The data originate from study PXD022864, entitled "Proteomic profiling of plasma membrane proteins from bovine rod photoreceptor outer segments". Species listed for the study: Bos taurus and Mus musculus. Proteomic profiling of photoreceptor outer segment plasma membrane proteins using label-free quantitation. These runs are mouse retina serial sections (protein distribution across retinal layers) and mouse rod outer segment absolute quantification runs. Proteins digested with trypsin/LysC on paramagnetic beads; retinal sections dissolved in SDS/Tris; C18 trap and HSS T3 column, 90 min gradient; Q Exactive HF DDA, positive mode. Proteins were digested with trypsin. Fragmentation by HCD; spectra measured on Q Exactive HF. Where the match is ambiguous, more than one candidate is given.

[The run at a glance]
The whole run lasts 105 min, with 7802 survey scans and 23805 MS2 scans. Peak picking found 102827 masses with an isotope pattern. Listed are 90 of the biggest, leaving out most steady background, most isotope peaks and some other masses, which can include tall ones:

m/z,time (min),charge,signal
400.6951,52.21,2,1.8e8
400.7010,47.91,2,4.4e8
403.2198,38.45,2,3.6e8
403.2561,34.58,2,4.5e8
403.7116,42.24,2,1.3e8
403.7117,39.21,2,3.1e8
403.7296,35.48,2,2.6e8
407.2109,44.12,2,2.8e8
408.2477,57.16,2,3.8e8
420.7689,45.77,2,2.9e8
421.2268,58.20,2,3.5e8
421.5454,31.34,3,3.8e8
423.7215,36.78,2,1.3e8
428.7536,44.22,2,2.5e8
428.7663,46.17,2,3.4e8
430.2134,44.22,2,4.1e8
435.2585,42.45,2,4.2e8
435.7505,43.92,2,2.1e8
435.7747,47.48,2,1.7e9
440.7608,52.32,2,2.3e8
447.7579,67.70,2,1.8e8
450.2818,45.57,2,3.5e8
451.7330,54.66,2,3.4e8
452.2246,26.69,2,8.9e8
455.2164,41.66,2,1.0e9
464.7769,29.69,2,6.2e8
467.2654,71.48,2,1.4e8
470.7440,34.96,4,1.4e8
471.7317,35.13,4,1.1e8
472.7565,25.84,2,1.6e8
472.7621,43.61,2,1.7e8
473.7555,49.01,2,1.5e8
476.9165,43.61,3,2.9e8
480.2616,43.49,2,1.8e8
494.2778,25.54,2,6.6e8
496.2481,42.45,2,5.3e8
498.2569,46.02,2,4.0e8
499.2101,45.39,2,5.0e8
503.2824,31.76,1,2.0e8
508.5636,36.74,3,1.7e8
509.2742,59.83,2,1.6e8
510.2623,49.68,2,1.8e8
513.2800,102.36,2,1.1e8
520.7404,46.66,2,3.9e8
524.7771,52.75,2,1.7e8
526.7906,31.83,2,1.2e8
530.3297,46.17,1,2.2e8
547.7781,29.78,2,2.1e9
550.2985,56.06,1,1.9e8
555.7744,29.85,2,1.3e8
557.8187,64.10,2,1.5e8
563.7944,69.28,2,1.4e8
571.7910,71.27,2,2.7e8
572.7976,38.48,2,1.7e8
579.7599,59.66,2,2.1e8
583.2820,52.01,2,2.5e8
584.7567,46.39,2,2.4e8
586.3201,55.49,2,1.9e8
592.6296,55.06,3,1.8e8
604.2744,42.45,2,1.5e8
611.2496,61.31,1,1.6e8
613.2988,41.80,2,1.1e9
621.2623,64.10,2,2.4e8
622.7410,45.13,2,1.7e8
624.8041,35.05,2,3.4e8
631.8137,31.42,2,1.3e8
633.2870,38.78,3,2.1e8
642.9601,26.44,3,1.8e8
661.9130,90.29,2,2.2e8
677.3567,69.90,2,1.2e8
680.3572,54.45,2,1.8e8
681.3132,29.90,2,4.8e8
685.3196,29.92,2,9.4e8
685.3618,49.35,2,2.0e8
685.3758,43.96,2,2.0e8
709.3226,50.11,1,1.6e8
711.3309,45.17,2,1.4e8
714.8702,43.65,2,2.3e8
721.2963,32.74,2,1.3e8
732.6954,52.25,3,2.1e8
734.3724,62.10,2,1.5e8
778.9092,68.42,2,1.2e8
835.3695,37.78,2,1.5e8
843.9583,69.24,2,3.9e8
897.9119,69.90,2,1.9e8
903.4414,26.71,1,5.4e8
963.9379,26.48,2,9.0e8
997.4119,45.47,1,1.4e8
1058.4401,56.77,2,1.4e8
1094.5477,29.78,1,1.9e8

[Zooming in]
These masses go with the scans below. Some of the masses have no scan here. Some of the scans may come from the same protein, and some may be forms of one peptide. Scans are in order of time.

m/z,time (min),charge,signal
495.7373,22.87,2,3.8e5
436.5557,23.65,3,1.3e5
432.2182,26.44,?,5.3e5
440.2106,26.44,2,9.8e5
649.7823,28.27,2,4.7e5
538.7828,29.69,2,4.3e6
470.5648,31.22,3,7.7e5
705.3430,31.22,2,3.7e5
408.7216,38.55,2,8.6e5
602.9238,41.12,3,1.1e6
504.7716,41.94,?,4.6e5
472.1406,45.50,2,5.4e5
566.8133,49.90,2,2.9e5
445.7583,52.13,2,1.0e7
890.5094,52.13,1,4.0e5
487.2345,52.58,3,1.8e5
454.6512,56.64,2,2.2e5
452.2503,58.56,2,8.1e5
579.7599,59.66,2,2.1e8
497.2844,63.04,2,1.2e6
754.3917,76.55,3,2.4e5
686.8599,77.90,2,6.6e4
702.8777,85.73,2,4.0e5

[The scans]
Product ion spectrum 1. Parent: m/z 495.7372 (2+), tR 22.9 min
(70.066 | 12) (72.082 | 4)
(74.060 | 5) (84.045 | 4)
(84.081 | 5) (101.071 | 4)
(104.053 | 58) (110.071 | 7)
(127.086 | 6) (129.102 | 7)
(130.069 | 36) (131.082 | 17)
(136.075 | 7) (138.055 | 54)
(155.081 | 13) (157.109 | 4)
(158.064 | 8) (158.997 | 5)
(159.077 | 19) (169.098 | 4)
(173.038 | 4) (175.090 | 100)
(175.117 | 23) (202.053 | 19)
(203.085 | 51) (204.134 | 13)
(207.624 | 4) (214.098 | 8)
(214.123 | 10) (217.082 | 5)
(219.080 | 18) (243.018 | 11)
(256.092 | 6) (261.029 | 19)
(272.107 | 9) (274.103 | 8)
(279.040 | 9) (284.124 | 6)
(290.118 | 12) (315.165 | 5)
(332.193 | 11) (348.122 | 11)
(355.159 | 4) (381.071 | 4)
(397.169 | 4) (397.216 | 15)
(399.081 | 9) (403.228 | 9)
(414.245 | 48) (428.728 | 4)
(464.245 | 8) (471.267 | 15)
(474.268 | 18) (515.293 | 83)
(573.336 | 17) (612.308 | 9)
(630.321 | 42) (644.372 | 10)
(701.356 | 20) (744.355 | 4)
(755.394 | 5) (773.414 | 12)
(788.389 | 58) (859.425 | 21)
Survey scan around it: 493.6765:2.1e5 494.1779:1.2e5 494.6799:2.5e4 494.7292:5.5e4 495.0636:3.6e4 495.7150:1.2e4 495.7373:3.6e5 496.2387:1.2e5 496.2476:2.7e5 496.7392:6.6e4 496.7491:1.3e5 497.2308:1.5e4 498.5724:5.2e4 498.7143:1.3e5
Matches:
1. MASADTPAAR	high
Source protein: Tumor necrosis factor alpha-induced protein 3 (Tnfaip3, Q60769)
Fragment ions: 175.090 is a2 | 515.293 is y5 | 788.389 is y8 | 104.053 is imm(M) | 203.085 is b2 | 414.245 is y4 | 630.321 is y6 | 175.117 is y1 | 859.425 is y9 | 701.356 is y7 | 159.077 is internal AS | 131.082 is internal AS-CO | 397.216 is y4-NH3 | 290.118 is b3 | 70.066 is imm(P) | 272.107 is b3-H2O | 612.308 is y6-H2O | 274.103 is internal SAD | 256.092 is internal SAD-H2O | 74.060 is imm(T) | 217.082 is internal DT | 169.098 is internal PA | 157.109 is y1-H2O

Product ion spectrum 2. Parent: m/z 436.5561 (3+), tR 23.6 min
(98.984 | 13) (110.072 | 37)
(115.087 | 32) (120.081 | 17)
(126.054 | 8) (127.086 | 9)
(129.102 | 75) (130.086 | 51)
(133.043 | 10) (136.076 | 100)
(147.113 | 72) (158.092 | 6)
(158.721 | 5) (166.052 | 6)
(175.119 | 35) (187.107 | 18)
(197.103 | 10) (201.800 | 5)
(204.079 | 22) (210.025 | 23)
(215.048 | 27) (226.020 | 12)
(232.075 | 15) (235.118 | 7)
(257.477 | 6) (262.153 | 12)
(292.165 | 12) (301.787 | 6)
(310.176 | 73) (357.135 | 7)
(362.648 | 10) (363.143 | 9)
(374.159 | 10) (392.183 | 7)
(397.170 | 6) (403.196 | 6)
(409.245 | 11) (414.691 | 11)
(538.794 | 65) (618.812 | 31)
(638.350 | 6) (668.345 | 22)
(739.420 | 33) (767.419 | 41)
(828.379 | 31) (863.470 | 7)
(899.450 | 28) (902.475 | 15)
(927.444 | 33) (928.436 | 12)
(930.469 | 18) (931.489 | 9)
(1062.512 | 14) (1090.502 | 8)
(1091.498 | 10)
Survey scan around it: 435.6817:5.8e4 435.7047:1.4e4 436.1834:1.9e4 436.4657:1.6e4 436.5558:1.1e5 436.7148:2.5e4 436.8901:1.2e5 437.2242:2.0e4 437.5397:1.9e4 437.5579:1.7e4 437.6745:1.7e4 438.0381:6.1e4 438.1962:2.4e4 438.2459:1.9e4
Matches:
1. AC(+57.02)GRPQGTAVYK	high
Source protein: Inosine-5'-monophosphate dehydrogenase 1 (Impdh1, P50096)
Fragment ions: 136.076 is imm(Y) | 129.102 is y1-H2O | 310.176 is y2 | 147.113 is y1 | 538.794 is y10 2+ | 130.086 is y1-NH3 | 618.812 is y11 2+ | 828.379 is b8 | 204.079 is a2 | 232.075 is b2 | 292.165 is y2-H2O | 414.691 is b8 2+ | 409.245 is y3 | 133.043 is imm(C(cam)) | 374.159 is internal C(+57.02)GR | 863.470 is y8 | 638.350 is y6

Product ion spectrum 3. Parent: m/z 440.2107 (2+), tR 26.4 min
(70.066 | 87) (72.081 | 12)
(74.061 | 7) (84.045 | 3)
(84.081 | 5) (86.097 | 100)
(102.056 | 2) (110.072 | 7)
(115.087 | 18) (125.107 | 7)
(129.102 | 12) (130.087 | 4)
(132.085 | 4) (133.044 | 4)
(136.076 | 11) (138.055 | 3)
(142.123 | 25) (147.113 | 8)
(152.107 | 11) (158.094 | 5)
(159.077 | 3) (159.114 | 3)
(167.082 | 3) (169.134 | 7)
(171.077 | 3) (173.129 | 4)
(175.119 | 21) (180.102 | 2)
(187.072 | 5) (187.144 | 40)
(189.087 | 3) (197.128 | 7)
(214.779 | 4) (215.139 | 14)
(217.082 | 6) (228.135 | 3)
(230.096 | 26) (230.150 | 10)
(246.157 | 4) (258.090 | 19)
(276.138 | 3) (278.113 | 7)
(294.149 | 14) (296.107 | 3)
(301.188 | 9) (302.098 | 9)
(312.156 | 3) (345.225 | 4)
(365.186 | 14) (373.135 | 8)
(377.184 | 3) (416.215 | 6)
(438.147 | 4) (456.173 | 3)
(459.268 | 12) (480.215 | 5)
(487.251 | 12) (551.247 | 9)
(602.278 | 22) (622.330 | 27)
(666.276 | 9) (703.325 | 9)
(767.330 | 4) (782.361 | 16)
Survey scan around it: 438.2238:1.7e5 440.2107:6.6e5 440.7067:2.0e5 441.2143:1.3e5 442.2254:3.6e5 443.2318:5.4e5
Matches:
1. PC(+57.02)YNVAR	high
Source protein: Mechanosensitive cation channel TMEM63B (Tmem63b, Q3TWI9)
Fragment ions: 70.066 is imm(P) | 622.330 is y5 | 230.096 is a2 | 175.119 is y1 | 258.090 is b2 | 782.361 is y6 | 72.081 is imm(V) | 459.268 is y4 | 136.076 is imm(Y) | 158.094 is y1-NH3 | 133.044 is imm(C(cam)) | 246.157 is y2 | 438.147 is internal C(+57.02)YN | 345.225 is y3 | 377.184 is internal YNV

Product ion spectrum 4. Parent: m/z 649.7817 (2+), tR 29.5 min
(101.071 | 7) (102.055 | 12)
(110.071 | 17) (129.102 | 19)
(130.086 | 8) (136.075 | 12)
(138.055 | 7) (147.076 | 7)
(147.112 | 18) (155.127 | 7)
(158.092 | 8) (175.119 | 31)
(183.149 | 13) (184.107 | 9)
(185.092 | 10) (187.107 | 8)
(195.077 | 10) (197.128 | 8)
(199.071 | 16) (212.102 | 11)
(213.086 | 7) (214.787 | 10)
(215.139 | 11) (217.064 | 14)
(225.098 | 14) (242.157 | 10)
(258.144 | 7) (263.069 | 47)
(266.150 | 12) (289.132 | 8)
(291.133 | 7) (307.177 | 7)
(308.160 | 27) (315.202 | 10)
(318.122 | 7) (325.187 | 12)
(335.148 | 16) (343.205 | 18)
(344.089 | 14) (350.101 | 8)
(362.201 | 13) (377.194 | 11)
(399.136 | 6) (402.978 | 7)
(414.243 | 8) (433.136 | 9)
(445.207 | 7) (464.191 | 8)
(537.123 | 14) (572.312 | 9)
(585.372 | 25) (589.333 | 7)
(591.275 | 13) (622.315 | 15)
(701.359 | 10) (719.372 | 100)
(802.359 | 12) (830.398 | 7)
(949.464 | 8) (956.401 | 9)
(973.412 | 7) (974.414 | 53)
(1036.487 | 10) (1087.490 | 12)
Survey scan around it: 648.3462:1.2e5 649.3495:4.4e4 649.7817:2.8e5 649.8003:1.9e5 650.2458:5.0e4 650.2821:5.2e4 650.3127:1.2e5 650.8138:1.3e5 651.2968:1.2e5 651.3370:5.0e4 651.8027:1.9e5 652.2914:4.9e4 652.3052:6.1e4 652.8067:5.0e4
Matches:
1. M(+15.99)DSTEPPYSQK	high
Source protein: Elongation factor 1-alpha 1 (Eef1a1, P10126)
Fragment ions: 719.372 is y6 | 263.069 is b2 | 129.102 is y1-H2O | 147.112 is y1 | 199.071 is b2-CH4SO | 622.315 is y5 | 362.201 is y3 | 102.055 is imm(E) | 136.075 is imm(Y) | 1036.487 is y9 | 701.359 is y6-H2O | 433.136 is b4-H2O | 949.464 is y8 | 130.086 is y1-NH3 | 350.101 is b3 | 258.144 is y2-NH3 | 445.207 is internal PPYS | 101.071 is imm(Q) | 830.398 is y7-H2O

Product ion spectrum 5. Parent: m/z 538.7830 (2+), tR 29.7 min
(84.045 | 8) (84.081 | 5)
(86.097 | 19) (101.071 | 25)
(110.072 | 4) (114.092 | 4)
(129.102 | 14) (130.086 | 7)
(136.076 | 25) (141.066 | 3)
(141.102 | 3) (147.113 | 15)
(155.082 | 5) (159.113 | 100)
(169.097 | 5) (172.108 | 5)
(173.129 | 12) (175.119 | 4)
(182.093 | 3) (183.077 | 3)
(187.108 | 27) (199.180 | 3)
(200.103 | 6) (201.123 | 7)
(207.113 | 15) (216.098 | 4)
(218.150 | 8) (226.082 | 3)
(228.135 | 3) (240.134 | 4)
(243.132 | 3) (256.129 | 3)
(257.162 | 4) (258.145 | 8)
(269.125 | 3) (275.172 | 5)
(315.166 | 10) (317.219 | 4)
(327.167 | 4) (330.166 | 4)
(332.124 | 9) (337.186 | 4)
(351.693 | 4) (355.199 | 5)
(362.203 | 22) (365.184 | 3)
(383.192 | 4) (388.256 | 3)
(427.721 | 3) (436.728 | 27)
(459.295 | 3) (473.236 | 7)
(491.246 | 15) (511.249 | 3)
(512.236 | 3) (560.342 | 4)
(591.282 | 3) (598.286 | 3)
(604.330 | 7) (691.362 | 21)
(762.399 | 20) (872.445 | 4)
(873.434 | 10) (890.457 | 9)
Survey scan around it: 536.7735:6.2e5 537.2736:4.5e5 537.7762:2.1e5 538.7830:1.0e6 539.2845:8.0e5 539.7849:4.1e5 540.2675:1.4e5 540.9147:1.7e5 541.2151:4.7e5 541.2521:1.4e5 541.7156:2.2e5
Matches:
1. SVQASLESQK	high
Source protein: Tumor necrosis factor alpha-induced protein 3 (Tnfaip3, Q60769)
Fragment ions: 159.113 is a2 | 436.728 is y8-H2O 2+ | 187.108 is b2 | 101.071 is imm(Q) | 362.203 is y3 | 691.362 is y6 | 762.399 is y7 | 86.097 is imm(L/I) | 491.246 is y4 | 147.113 is y1 | 129.102 is y1-H2O | 173.129 is internal SL-CO | 873.434 is y8-NH3 | 315.166 is b3 | 890.457 is y8 | 84.045 is imm(E-H2O) | 258.145 is y2-NH3 | 604.330 is y5 | 201.123 is internal SL | 473.236 is b5 | 130.086 is y1-NH3 | 200.103 is internal QA | 84.081 is imm(K-NH3) | 172.108 is internal QA-CO | 275.172 is y2 | 169.097 is b2-H2O | 216.098 is internal SQ | 330.166 is internal SLE | 872.445 is y8-H2O | 257.162 is y2-H2O | 243.132 is internal LE | 228.135 is internal VQ

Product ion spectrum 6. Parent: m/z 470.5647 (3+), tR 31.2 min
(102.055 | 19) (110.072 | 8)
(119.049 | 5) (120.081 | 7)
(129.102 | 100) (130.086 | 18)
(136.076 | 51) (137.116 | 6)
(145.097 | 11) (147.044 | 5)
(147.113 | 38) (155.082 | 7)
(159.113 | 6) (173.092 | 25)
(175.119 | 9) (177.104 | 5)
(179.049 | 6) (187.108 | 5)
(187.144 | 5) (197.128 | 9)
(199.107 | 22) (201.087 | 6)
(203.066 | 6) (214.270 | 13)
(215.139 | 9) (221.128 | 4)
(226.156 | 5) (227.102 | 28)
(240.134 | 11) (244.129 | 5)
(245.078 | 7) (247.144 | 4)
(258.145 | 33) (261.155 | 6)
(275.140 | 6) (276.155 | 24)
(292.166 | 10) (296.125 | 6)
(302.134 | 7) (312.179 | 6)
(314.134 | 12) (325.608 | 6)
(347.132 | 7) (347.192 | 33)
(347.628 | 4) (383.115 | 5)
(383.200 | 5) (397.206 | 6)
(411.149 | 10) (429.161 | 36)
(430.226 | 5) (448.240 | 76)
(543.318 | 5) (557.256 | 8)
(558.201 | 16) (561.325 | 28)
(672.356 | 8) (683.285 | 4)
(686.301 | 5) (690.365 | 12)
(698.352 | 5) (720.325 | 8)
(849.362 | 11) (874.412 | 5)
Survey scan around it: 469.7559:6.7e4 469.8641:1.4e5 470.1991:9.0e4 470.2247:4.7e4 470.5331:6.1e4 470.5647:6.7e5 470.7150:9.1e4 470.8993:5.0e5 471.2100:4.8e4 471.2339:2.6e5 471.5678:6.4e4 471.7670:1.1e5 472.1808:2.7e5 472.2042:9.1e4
Matches:
1. YKPESDELTAEK	high
Source protein: Protein disulfide-isomerase (P4hb, P09103)
Fragment ions: 129.102 is y1-H2O | 448.240 is y4 | 136.076 is imm(Y) | 147.113 is y1 | 429.161 is internal PESD | 347.192 is y3 | 258.145 is y2-H2O | 561.325 is y5 | 227.102 is internal PE | 173.092 is internal TA | 276.155 is y2 | 199.107 is internal PE-CO | 102.055 is imm(E) | 130.086 is y1-NH3 | 558.201 is internal PESDE | 314.134 is internal PES | 690.365 is y6 | 849.362 is b7 | 145.097 is internal TA-CO | 292.166 is b2 | 197.128 is internal LT-H2O | 215.139 is internal LT | 672.356 is y6-H2O | 720.325 is b6 | 245.078 is internal DE | 155.082 is internal TA-H2O | 302.134 is internal TAE | 201.087 is internal AE | 203.066 is internal SD | 275.140 is b2-NH3 | 296.125 is internal PES-H2O | 187.144 is internal LT-CO | 543.318 is y5-H2O | 430.226 is y4-H2O | 226.156 is internal KP | 874.412 is y8-H2O

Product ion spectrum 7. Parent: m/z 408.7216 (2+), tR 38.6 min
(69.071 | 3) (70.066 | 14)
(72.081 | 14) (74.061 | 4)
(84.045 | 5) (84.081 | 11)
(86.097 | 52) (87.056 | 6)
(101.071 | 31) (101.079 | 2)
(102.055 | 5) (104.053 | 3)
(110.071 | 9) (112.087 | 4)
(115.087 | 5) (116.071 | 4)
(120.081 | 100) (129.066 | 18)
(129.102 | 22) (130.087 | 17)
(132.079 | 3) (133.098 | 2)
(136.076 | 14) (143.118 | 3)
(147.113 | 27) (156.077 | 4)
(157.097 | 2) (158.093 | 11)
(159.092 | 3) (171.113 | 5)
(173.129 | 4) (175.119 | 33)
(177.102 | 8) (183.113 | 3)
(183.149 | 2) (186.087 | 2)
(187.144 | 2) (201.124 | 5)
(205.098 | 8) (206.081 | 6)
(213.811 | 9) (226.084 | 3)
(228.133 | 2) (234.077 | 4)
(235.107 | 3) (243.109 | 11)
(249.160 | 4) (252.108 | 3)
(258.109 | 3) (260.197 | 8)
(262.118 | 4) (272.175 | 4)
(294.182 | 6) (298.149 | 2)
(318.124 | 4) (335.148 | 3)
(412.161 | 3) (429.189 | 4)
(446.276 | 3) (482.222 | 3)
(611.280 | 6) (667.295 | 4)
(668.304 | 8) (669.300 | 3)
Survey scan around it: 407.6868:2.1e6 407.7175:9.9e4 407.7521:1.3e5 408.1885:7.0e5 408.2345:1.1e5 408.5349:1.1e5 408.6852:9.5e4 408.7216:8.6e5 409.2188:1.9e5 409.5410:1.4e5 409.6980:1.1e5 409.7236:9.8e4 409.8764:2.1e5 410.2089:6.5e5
Matches:
1. GANQWIK	very low
Source protein: Pyruvate dehydrogenase E1 component subunit alpha, somatic form, mitochondrial (Pdha1, P35486), if the peptide is right
Fragment ions: 86.097 is imm(L/I) | 101.071 is a2 | 147.113 is y1 | 129.102 is y1-H2O | 129.066 is b2 | 130.087 is y1-NH3 | 84.081 is imm(K-NH3) | 243.109 is b3 | 260.197 is y2 | 87.056 is imm(N) | 84.045 is imm(Q-NH3) | 429.189 is internal NQW | 159.092 is imm(W) | 226.084 is b3-NH3 | 446.276 is y3

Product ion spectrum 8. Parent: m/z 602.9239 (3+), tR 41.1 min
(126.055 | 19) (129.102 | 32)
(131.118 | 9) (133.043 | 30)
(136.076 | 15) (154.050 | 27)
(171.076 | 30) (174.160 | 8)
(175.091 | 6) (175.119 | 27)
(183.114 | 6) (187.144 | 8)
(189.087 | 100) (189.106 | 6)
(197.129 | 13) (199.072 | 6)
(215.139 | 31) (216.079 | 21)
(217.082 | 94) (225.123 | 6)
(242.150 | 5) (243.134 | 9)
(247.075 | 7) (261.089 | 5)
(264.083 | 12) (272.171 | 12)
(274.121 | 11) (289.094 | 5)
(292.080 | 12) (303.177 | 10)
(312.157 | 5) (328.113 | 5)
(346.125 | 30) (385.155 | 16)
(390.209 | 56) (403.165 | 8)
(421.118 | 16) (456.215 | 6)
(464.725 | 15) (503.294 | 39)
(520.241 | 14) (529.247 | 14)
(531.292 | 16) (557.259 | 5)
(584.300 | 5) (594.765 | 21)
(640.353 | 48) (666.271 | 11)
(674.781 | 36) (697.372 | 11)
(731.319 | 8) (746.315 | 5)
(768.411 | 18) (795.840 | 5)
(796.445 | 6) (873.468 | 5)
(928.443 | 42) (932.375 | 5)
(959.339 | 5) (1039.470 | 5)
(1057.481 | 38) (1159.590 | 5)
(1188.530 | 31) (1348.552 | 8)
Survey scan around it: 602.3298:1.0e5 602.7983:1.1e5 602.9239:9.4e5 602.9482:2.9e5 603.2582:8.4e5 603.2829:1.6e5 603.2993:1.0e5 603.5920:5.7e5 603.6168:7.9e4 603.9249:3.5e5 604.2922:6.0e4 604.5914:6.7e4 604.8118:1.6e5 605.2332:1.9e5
Matches:
1. SEELC(+57.02)MEC(+57.02)QHLSQR	high
Source protein: Tumor necrosis factor alpha-induced protein 3 (Tnfaip3, Q60769)
Fragment ions: 189.087 is a2 | 217.082 is b2 | 390.209 is y3 | 640.353 is y5 | 928.443 is y7 | 503.294 is y4 | 1057.481 is y8 | 674.781 is y10 2+ | 1188.530 is y9 | 215.139 is internal EL-CO | 346.125 is b3 | 133.043 is imm(C(cam)) | 175.119 is y1 | 594.765 is y9 2+ | 768.411 is y6 | 385.155 is internal ELC(+57.02)-H2O | 421.118 is internal C(+57.02)ME | 464.725 is y7 2+ | 529.247 is y8 2+ | 520.241 is y8-H2O 2+ | 292.080 is internal C(+57.02)M | 264.083 is internal C(+57.02)M-CO | 666.271 is y10-NH3 2+ | 274.121 is internal LC(+57.02) | 303.177 is y2 | 243.134 is internal EL | 731.319 is y11 2+ | 1348.552 is y10 | 403.165 is internal ELC(+57.02) | 456.215 is y7-NH3 2+ | 199.072 is b2-H2O | 225.123 is internal EL-H2O | 795.840 is y12 2+ | 1039.470 is y8-H2O | 328.113 is b3-H2O | 289.094 is internal C(+57.02)Q | 261.089 is internal ME

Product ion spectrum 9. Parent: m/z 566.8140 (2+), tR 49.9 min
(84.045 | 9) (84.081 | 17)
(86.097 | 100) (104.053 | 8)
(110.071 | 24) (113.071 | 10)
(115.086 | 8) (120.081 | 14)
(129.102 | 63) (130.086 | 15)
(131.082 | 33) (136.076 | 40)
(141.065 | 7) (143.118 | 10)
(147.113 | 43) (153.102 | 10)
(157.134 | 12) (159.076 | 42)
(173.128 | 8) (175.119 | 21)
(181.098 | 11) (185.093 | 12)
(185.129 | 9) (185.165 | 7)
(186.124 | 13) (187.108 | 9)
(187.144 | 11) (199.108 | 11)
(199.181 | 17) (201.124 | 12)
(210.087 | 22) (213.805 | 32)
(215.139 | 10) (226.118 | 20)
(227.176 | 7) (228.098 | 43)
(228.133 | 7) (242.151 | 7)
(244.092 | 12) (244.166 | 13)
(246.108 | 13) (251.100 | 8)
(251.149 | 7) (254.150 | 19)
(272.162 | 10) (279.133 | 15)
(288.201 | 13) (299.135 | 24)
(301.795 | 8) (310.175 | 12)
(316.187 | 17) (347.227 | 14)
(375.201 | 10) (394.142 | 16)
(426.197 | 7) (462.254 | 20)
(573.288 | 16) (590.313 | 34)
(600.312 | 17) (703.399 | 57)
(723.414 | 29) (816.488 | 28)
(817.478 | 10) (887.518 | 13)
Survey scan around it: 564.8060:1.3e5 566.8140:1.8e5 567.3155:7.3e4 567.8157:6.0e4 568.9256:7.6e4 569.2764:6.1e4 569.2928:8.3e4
Matches:
1. ASSALIQDSLK	high
Source protein: Cytoplasmic dynein 2 heavy chain 1 (Dync2h1, Q45VK7)
Fragment ions: 86.097 is imm(L/I) | 129.102 is y1-H2O | 703.399 is y6 | 228.098 is b3-H2O | 147.113 is y1 | 159.076 is b2 | 590.313 is y5 | 131.082 is a2 | 816.488 is y7 | 299.135 is b4-H2O | 462.254 is y4 | 254.150 is internal SAL-H2O | 199.181 is internal LI-CO | 84.081 is imm(K-NH3) | 573.288 is y5-NH3 | 130.086 is y1-NH3 | 347.227 is y3 | 246.108 is b3 | 887.518 is y8 | 157.134 is internal AL-CO | 244.092 is internal QD | 201.124 is internal SL | 272.162 is internal SAL | 185.129 is internal AL | 84.045 is imm(Q-NH3) | 173.128 is internal SL-CO | 227.176 is internal LI | 141.065 is b2-H2O | 242.151 is internal IQ

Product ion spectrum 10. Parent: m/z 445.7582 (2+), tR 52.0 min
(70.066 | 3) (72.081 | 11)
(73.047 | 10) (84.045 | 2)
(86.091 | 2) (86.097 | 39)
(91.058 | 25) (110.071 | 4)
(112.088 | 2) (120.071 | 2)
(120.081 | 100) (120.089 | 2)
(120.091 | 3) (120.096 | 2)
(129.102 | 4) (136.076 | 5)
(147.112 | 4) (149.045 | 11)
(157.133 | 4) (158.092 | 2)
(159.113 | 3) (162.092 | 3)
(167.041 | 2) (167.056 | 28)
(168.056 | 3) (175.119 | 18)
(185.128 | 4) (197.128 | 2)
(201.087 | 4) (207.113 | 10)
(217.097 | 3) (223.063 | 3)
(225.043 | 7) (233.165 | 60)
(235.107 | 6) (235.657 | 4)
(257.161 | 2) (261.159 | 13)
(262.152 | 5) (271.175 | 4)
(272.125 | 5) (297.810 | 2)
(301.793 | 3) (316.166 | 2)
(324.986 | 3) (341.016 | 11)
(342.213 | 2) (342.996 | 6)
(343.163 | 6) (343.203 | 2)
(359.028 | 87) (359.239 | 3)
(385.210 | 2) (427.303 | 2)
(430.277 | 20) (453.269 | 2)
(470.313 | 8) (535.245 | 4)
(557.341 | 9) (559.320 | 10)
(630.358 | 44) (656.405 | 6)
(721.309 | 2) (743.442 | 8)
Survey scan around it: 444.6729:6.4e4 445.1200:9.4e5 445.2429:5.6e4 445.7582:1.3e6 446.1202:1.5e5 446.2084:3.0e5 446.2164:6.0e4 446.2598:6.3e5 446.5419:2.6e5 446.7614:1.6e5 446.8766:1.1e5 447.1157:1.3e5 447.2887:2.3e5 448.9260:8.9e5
Matches:
1. FLAEAAIR	high
Source protein: Mechanosensitive cation channel TMEM63B (Tmem63b, Q3TWI9)
Fragment ions: 120.081 is imm(F) | 233.165 is a2 | 630.358 is y6 | 86.097 is imm(L/I) | 430.277 is y4 | 175.119 is y1 | 261.159 is b2 | 559.320 is y5 | 743.442 is y7 | 343.163 is internal AEAA | 272.125 is internal AEA | 201.087 is internal AE | 185.128 is internal LA | 157.133 is internal LA-CO | 271.175 is y2-NH3 | 359.239 is y3 | 342.213 is y3-NH3 | 385.210 is internal LAEA | 112.088 is imm(R-NH3) | 158.092 is y1-NH3 | 84.045 is imm(E-H2O)

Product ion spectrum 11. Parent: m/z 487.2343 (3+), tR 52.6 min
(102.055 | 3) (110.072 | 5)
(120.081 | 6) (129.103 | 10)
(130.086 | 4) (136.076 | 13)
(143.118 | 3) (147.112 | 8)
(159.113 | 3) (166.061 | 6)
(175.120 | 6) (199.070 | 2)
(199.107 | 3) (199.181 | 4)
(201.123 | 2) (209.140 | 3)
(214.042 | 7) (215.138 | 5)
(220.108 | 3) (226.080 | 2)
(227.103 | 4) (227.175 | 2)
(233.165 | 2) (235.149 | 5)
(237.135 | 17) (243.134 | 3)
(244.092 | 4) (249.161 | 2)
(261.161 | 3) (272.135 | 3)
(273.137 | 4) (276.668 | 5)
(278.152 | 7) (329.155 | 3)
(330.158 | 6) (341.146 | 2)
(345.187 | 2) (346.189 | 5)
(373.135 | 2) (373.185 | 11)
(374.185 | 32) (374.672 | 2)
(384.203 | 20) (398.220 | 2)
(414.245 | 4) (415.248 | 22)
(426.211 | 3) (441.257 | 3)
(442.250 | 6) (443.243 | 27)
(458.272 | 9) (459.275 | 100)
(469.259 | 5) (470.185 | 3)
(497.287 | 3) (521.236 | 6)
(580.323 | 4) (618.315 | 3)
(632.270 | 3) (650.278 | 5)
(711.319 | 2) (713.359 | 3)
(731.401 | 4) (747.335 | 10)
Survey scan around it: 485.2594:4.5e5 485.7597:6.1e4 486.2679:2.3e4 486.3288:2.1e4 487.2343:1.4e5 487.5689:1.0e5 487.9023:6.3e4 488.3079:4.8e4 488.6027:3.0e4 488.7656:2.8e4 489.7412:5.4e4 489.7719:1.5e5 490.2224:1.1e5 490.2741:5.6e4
Matches:
1. VHFLTDPENEMK	high
Source protein: Tumor necrosis factor alpha-induced protein 3 (Tnfaip3, Q60769)
Fragment ions: 384.203 is b3 | 237.135 is b2 | 129.103 is y1-H2O | 747.335 is y6 | 147.112 is y1 | 278.152 is y2 | 521.236 is y4 | 120.081 is imm(F) | 110.072 is imm(H) | 650.278 is y5 | 130.086 is y1-NH3 | 580.323 is b5-H2O | 470.185 is internal PENE | 632.270 is y5-H2O | 209.140 is a2 | 713.359 is b6 | 497.287 is b4 | 102.055 is imm(E) | 341.146 is internal PEN | 398.220 is internal HFL | 373.135 is internal ENE

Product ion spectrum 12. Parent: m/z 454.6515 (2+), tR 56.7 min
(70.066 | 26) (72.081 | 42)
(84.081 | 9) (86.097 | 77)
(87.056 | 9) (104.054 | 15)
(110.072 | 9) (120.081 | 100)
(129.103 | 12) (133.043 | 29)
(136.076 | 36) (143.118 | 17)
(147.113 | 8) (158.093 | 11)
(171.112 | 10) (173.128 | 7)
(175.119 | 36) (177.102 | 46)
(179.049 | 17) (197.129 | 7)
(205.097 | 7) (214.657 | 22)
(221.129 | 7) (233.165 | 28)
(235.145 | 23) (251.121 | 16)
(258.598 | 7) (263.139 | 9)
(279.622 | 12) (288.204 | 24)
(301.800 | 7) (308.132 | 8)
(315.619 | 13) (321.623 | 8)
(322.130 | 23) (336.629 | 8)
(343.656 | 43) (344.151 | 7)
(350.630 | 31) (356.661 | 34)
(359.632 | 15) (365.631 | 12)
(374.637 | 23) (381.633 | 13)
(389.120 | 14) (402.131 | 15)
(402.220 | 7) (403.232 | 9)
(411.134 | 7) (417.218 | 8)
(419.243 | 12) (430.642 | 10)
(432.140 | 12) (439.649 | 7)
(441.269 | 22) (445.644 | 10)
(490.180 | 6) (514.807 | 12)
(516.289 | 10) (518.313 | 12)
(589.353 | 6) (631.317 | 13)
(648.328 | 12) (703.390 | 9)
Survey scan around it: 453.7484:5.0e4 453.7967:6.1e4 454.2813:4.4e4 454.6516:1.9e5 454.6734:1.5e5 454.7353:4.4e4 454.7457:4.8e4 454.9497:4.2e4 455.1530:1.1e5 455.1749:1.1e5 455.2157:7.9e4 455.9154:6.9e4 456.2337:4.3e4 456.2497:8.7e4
Matches: not identified

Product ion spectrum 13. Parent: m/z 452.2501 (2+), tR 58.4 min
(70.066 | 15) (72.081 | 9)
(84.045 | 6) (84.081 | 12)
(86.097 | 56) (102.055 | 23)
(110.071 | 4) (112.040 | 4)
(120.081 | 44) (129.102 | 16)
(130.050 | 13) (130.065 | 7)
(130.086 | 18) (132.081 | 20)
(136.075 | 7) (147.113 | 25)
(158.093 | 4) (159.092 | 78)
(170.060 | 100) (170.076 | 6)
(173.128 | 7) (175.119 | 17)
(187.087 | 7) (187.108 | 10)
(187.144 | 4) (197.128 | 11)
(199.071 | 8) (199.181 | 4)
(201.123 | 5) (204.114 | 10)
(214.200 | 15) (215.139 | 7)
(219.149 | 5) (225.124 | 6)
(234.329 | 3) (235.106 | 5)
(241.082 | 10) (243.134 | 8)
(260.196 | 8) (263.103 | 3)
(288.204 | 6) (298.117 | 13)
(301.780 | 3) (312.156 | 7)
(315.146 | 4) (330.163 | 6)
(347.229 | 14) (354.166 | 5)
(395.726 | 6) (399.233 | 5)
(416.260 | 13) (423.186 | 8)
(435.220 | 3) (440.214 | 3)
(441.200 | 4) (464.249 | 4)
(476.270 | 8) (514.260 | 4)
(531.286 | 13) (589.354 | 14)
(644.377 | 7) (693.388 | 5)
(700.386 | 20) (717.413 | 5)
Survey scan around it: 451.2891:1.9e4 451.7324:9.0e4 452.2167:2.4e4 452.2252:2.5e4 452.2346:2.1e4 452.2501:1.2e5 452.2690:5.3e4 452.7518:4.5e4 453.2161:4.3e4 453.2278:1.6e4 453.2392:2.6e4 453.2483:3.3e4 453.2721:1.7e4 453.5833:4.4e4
Matches:
1. WQLESLK	high
Source protein: Tumor necrosis factor alpha-induced protein 3 (Tnfaip3, Q60769)
Fragment ions: 159.092 is imm(W) | 86.097 is imm(L/I) | 147.113 is y1 | 102.055 is imm(E) | 700.386 is y6-NH3 | 130.086 is y1-NH3 | 129.102 is y1-H2O | 347.229 is y3 | 589.354 is y5 | 298.117 is b2-NH3 | 84.081 is imm(K-NH3) | 260.196 is y2 | 476.270 is y4 | 312.156 is internal LES-H2O | 84.045 is imm(E-H2O) | 330.163 is internal LES | 717.413 is y6 | 315.146 is b2

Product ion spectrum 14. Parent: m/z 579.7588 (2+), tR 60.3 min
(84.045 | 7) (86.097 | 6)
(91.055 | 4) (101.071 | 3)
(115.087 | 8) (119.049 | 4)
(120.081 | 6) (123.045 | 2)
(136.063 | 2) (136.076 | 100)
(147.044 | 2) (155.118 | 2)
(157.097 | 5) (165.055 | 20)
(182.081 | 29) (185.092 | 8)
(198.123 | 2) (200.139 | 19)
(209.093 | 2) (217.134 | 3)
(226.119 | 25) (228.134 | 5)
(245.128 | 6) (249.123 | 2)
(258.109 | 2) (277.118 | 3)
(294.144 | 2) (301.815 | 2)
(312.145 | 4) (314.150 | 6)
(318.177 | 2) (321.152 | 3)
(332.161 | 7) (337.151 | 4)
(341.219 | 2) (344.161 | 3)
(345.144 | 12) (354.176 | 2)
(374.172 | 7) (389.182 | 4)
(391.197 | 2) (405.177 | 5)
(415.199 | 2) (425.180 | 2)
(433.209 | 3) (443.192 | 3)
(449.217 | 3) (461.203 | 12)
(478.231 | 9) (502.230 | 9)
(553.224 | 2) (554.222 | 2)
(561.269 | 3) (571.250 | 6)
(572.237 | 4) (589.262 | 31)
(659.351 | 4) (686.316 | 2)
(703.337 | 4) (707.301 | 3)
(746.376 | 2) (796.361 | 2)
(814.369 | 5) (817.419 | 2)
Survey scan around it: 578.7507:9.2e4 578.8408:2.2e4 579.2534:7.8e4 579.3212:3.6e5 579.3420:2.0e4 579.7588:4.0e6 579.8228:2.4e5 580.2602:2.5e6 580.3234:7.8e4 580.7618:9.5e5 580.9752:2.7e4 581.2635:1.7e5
Matches: unassigned
Seems to contain ions of: NILASPIMNGK, charge 2, m/z 579.32; its peaks: 228.134 is b2 | 318.177 is y3 | 341.219 is b3 | 449.217 is y4 | 659.351 is y6 | 817.419 is y8

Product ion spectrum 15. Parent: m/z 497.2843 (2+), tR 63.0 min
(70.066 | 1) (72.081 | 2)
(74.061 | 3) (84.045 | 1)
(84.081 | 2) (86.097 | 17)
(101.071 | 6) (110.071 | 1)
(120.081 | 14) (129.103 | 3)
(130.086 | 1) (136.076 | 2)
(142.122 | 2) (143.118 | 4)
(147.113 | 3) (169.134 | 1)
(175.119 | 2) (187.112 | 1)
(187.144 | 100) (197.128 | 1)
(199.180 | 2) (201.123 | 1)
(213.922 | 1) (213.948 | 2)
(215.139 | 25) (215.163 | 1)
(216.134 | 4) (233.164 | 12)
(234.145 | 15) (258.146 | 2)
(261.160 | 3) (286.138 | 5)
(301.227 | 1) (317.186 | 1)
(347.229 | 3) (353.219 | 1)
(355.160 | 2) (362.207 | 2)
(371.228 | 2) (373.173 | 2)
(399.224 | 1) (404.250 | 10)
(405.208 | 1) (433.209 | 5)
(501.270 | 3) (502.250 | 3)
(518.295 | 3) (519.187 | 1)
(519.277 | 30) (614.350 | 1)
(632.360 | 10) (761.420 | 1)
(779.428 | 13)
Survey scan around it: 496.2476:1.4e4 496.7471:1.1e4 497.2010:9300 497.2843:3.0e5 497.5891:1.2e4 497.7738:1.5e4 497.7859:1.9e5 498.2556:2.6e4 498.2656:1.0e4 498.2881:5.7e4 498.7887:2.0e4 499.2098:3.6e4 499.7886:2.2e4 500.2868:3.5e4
Matches:
1. TLFIN(+0.98)GISK	high
Source protein: Mechanosensitive cation channel TMEM63B (Tmem63b, Q3TWI9)
Fragment ions: 187.144 is a2 | 519.277 is y5 | 215.139 is b2 | 86.097 is imm(L/I) | 234.145 is y2 | 120.081 is imm(F) | 779.428 is y7 | 233.164 is internal LF-CO | 404.250 is y4 | 632.360 is y6 | 433.209 is internal FIN(+0.98)G | 286.138 is internal IN(+0.98)G | 216.134 is y2-H2O | 147.113 is y1 | 129.103 is y1-H2O | 347.229 is y3 | 501.270 is y5-H2O | 74.061 is a1 | 261.160 is internal LF | 502.250 is y5-NH3 | 258.146 is internal GIS | 362.207 is b3 | 84.081 is imm(K-NH3) | 373.173 is internal N(+0.98)GIS | 614.350 is y6-H2O | 761.420 is y7-H2O | 201.123 is internal IS | 399.224 is internal IN(+0.98)GI | 197.128 is b2-H2O | 130.086 is y1-NH3

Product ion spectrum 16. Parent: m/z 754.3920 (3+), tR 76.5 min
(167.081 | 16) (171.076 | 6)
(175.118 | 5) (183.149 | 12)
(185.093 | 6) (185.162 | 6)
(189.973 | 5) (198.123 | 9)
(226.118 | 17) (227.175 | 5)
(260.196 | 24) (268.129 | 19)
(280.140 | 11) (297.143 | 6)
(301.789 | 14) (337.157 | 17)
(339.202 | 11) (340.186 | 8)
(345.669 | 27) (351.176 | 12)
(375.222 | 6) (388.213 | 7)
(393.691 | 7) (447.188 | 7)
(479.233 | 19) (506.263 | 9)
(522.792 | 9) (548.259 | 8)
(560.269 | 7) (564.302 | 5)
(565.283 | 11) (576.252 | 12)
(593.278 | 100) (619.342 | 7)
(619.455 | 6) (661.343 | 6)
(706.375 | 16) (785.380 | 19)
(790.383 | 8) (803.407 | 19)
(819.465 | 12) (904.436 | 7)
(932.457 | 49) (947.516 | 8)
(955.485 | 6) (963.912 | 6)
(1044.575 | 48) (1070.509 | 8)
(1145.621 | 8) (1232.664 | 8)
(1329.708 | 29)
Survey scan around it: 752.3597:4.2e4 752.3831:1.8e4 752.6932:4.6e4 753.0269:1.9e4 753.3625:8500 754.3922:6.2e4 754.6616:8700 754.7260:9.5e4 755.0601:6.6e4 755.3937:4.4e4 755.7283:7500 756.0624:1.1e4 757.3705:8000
Matches:
1. AAHAQNPLEPSTPQLSLMDIK	high
Source protein: Tumor necrosis factor alpha-induced protein 3 (Tnfaip3, Q60769)
Fragment ions: 593.278 is b6 | 932.457 is b9 | 1044.575 is y9 | 1329.708 is y12 | 345.669 is b7 2+ | 260.196 is y2 | 479.233 is b5 | 803.407 is b8 | 226.118 is internal PQ | 337.157 is b7-NH3 2+ | 167.081 is internal PS-H2O | 706.375 is y6 | 576.252 is b6-NH3 | 351.176 is b4 | 819.465 is y7 | 339.202 is internal PQL | 280.140 is b3 | 565.283 is a6 | 198.123 is internal PQ-CO | 522.792 is y9 2+ | 506.263 is y4 | 1232.664 is y11 | 947.516 is y8 | 1145.621 is y10 | 340.186 is internal PLE | 619.342 is y5 | 393.691 is b8-NH3 2+ | 447.188 is internal SLMD | 297.143 is b6 2+ | 661.343 is y18 3+ | 375.222 is y3 | 185.093 is internal PS | 564.302 is y10-H2O 2+

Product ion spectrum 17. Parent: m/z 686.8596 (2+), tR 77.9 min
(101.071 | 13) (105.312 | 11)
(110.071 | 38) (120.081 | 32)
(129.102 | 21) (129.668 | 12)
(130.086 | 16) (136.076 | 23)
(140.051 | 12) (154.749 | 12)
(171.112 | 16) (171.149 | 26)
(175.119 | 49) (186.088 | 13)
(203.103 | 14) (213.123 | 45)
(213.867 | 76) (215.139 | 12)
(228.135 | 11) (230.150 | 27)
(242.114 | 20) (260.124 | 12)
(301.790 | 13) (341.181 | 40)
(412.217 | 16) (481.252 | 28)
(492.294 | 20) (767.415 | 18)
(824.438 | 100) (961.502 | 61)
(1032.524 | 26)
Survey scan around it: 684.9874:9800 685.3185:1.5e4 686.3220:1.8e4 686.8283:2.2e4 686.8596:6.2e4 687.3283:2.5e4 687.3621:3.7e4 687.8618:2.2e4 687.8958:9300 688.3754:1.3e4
Matches: unknown

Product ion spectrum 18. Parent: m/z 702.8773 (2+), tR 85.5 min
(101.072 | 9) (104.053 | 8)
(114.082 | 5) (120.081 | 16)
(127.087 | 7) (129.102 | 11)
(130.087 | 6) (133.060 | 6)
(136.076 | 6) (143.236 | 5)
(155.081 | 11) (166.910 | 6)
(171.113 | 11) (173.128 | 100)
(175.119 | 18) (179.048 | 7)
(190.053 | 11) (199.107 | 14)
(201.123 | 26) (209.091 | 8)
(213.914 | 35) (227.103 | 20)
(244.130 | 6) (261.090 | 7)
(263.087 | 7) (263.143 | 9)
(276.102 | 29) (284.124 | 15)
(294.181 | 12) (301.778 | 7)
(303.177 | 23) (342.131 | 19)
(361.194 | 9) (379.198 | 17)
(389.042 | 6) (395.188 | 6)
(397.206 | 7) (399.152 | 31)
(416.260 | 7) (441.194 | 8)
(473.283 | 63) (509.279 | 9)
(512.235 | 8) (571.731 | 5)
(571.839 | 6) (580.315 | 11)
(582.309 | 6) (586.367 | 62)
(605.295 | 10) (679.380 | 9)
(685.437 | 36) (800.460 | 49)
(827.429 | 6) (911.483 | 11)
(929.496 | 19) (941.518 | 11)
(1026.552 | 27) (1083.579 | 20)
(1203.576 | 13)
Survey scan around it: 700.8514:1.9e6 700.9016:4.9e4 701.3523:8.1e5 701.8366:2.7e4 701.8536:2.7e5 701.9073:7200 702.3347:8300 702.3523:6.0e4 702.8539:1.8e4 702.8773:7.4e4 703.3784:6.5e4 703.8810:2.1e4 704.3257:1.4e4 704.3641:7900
Matches:
1. (-17.03)-QPIGPEDVLGLQR	high
Source protein: Protein unc-119 homolog A (Unc119, Q9Z2R6)
Fragment ions: 473.283 is y4 | 586.367 is y5 | 800.460 is y7 | 685.437 is y6 | 399.152 is internal GPED | 1026.552 is y9 | 303.177 is y2 | 1083.579 is y10 | 227.103 is internal PE | 929.496 is y8 | 342.131 is internal PED | 175.119 is y1 | 379.198 is b4 | 284.124 is internal GPE | 199.107 is internal PE-CO | 294.181 is a3 | 911.483 is y8-H2O | 171.113 is internal IG | 155.081 is internal GP | 605.295 is b6 | 101.072 is imm(Q) | 209.091 is b2 | 441.194 is internal PEDV | 397.206 is internal IGPE | 127.087 is internal GP-CO | 416.260 is y3

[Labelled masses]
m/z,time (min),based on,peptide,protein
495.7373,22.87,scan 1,MASADTPAAR,Tnfaip3
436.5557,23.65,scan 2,AC(+57.02)GRPQGTAVYK,Impdh1
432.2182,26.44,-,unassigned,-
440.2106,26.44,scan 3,PC(+57.02)YNVAR,Tmem63b
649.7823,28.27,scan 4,M(+15.99)DSTEPPYSQK,Eef1a1
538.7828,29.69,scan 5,SVQASLESQK,Tnfaip3
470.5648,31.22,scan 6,YKPESDELTAEK,P4hb
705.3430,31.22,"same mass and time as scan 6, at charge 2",YKPESDELTAEK,P4hb
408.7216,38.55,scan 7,GANQWIK (only a guess),"Pdha1, if the peptide is right"
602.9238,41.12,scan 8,SEELC(+57.02)MEC(+57.02)QHLSQR,Tnfaip3
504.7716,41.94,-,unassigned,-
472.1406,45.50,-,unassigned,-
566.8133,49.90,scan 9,ASSALIQDSLK,Dync2h1
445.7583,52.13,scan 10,FLAEAAIR,Tmem63b
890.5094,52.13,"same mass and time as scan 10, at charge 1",FLAEAAIR,Tmem63b
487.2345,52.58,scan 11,VHFLTDPENEMK,Tnfaip3
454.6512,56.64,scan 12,unassigned,-
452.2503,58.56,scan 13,WQLESLK,Tnfaip3
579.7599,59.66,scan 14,unassigned,-
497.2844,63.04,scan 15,TLFIN(+0.98)GISK,Tmem63b
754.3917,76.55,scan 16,AAHAQNPLEPSTPQLSLMDIK,Tnfaip3
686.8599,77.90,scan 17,unassigned,-
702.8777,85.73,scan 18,(-17.03)-QPIGPEDVLGLQR,Unc119

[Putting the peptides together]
- Scans 1, 5, 8, 11, 13 and 16: 6 peptides of Tumor necrosis factor alpha-induced protein 3 (Tnfaip3, Q60769). These scans cover residues 72-81, 142-148, 174-183, 288-299, 366-386 and 714-727 of its 775 residues.
- Scans 3, 10 and 15: 3 peptides of Mechanosensitive cation channel TMEM63B (Tmem63b, Q3TWI9). These scans cover residues 241-249, 274-280 and 549-556 of its 832 residues.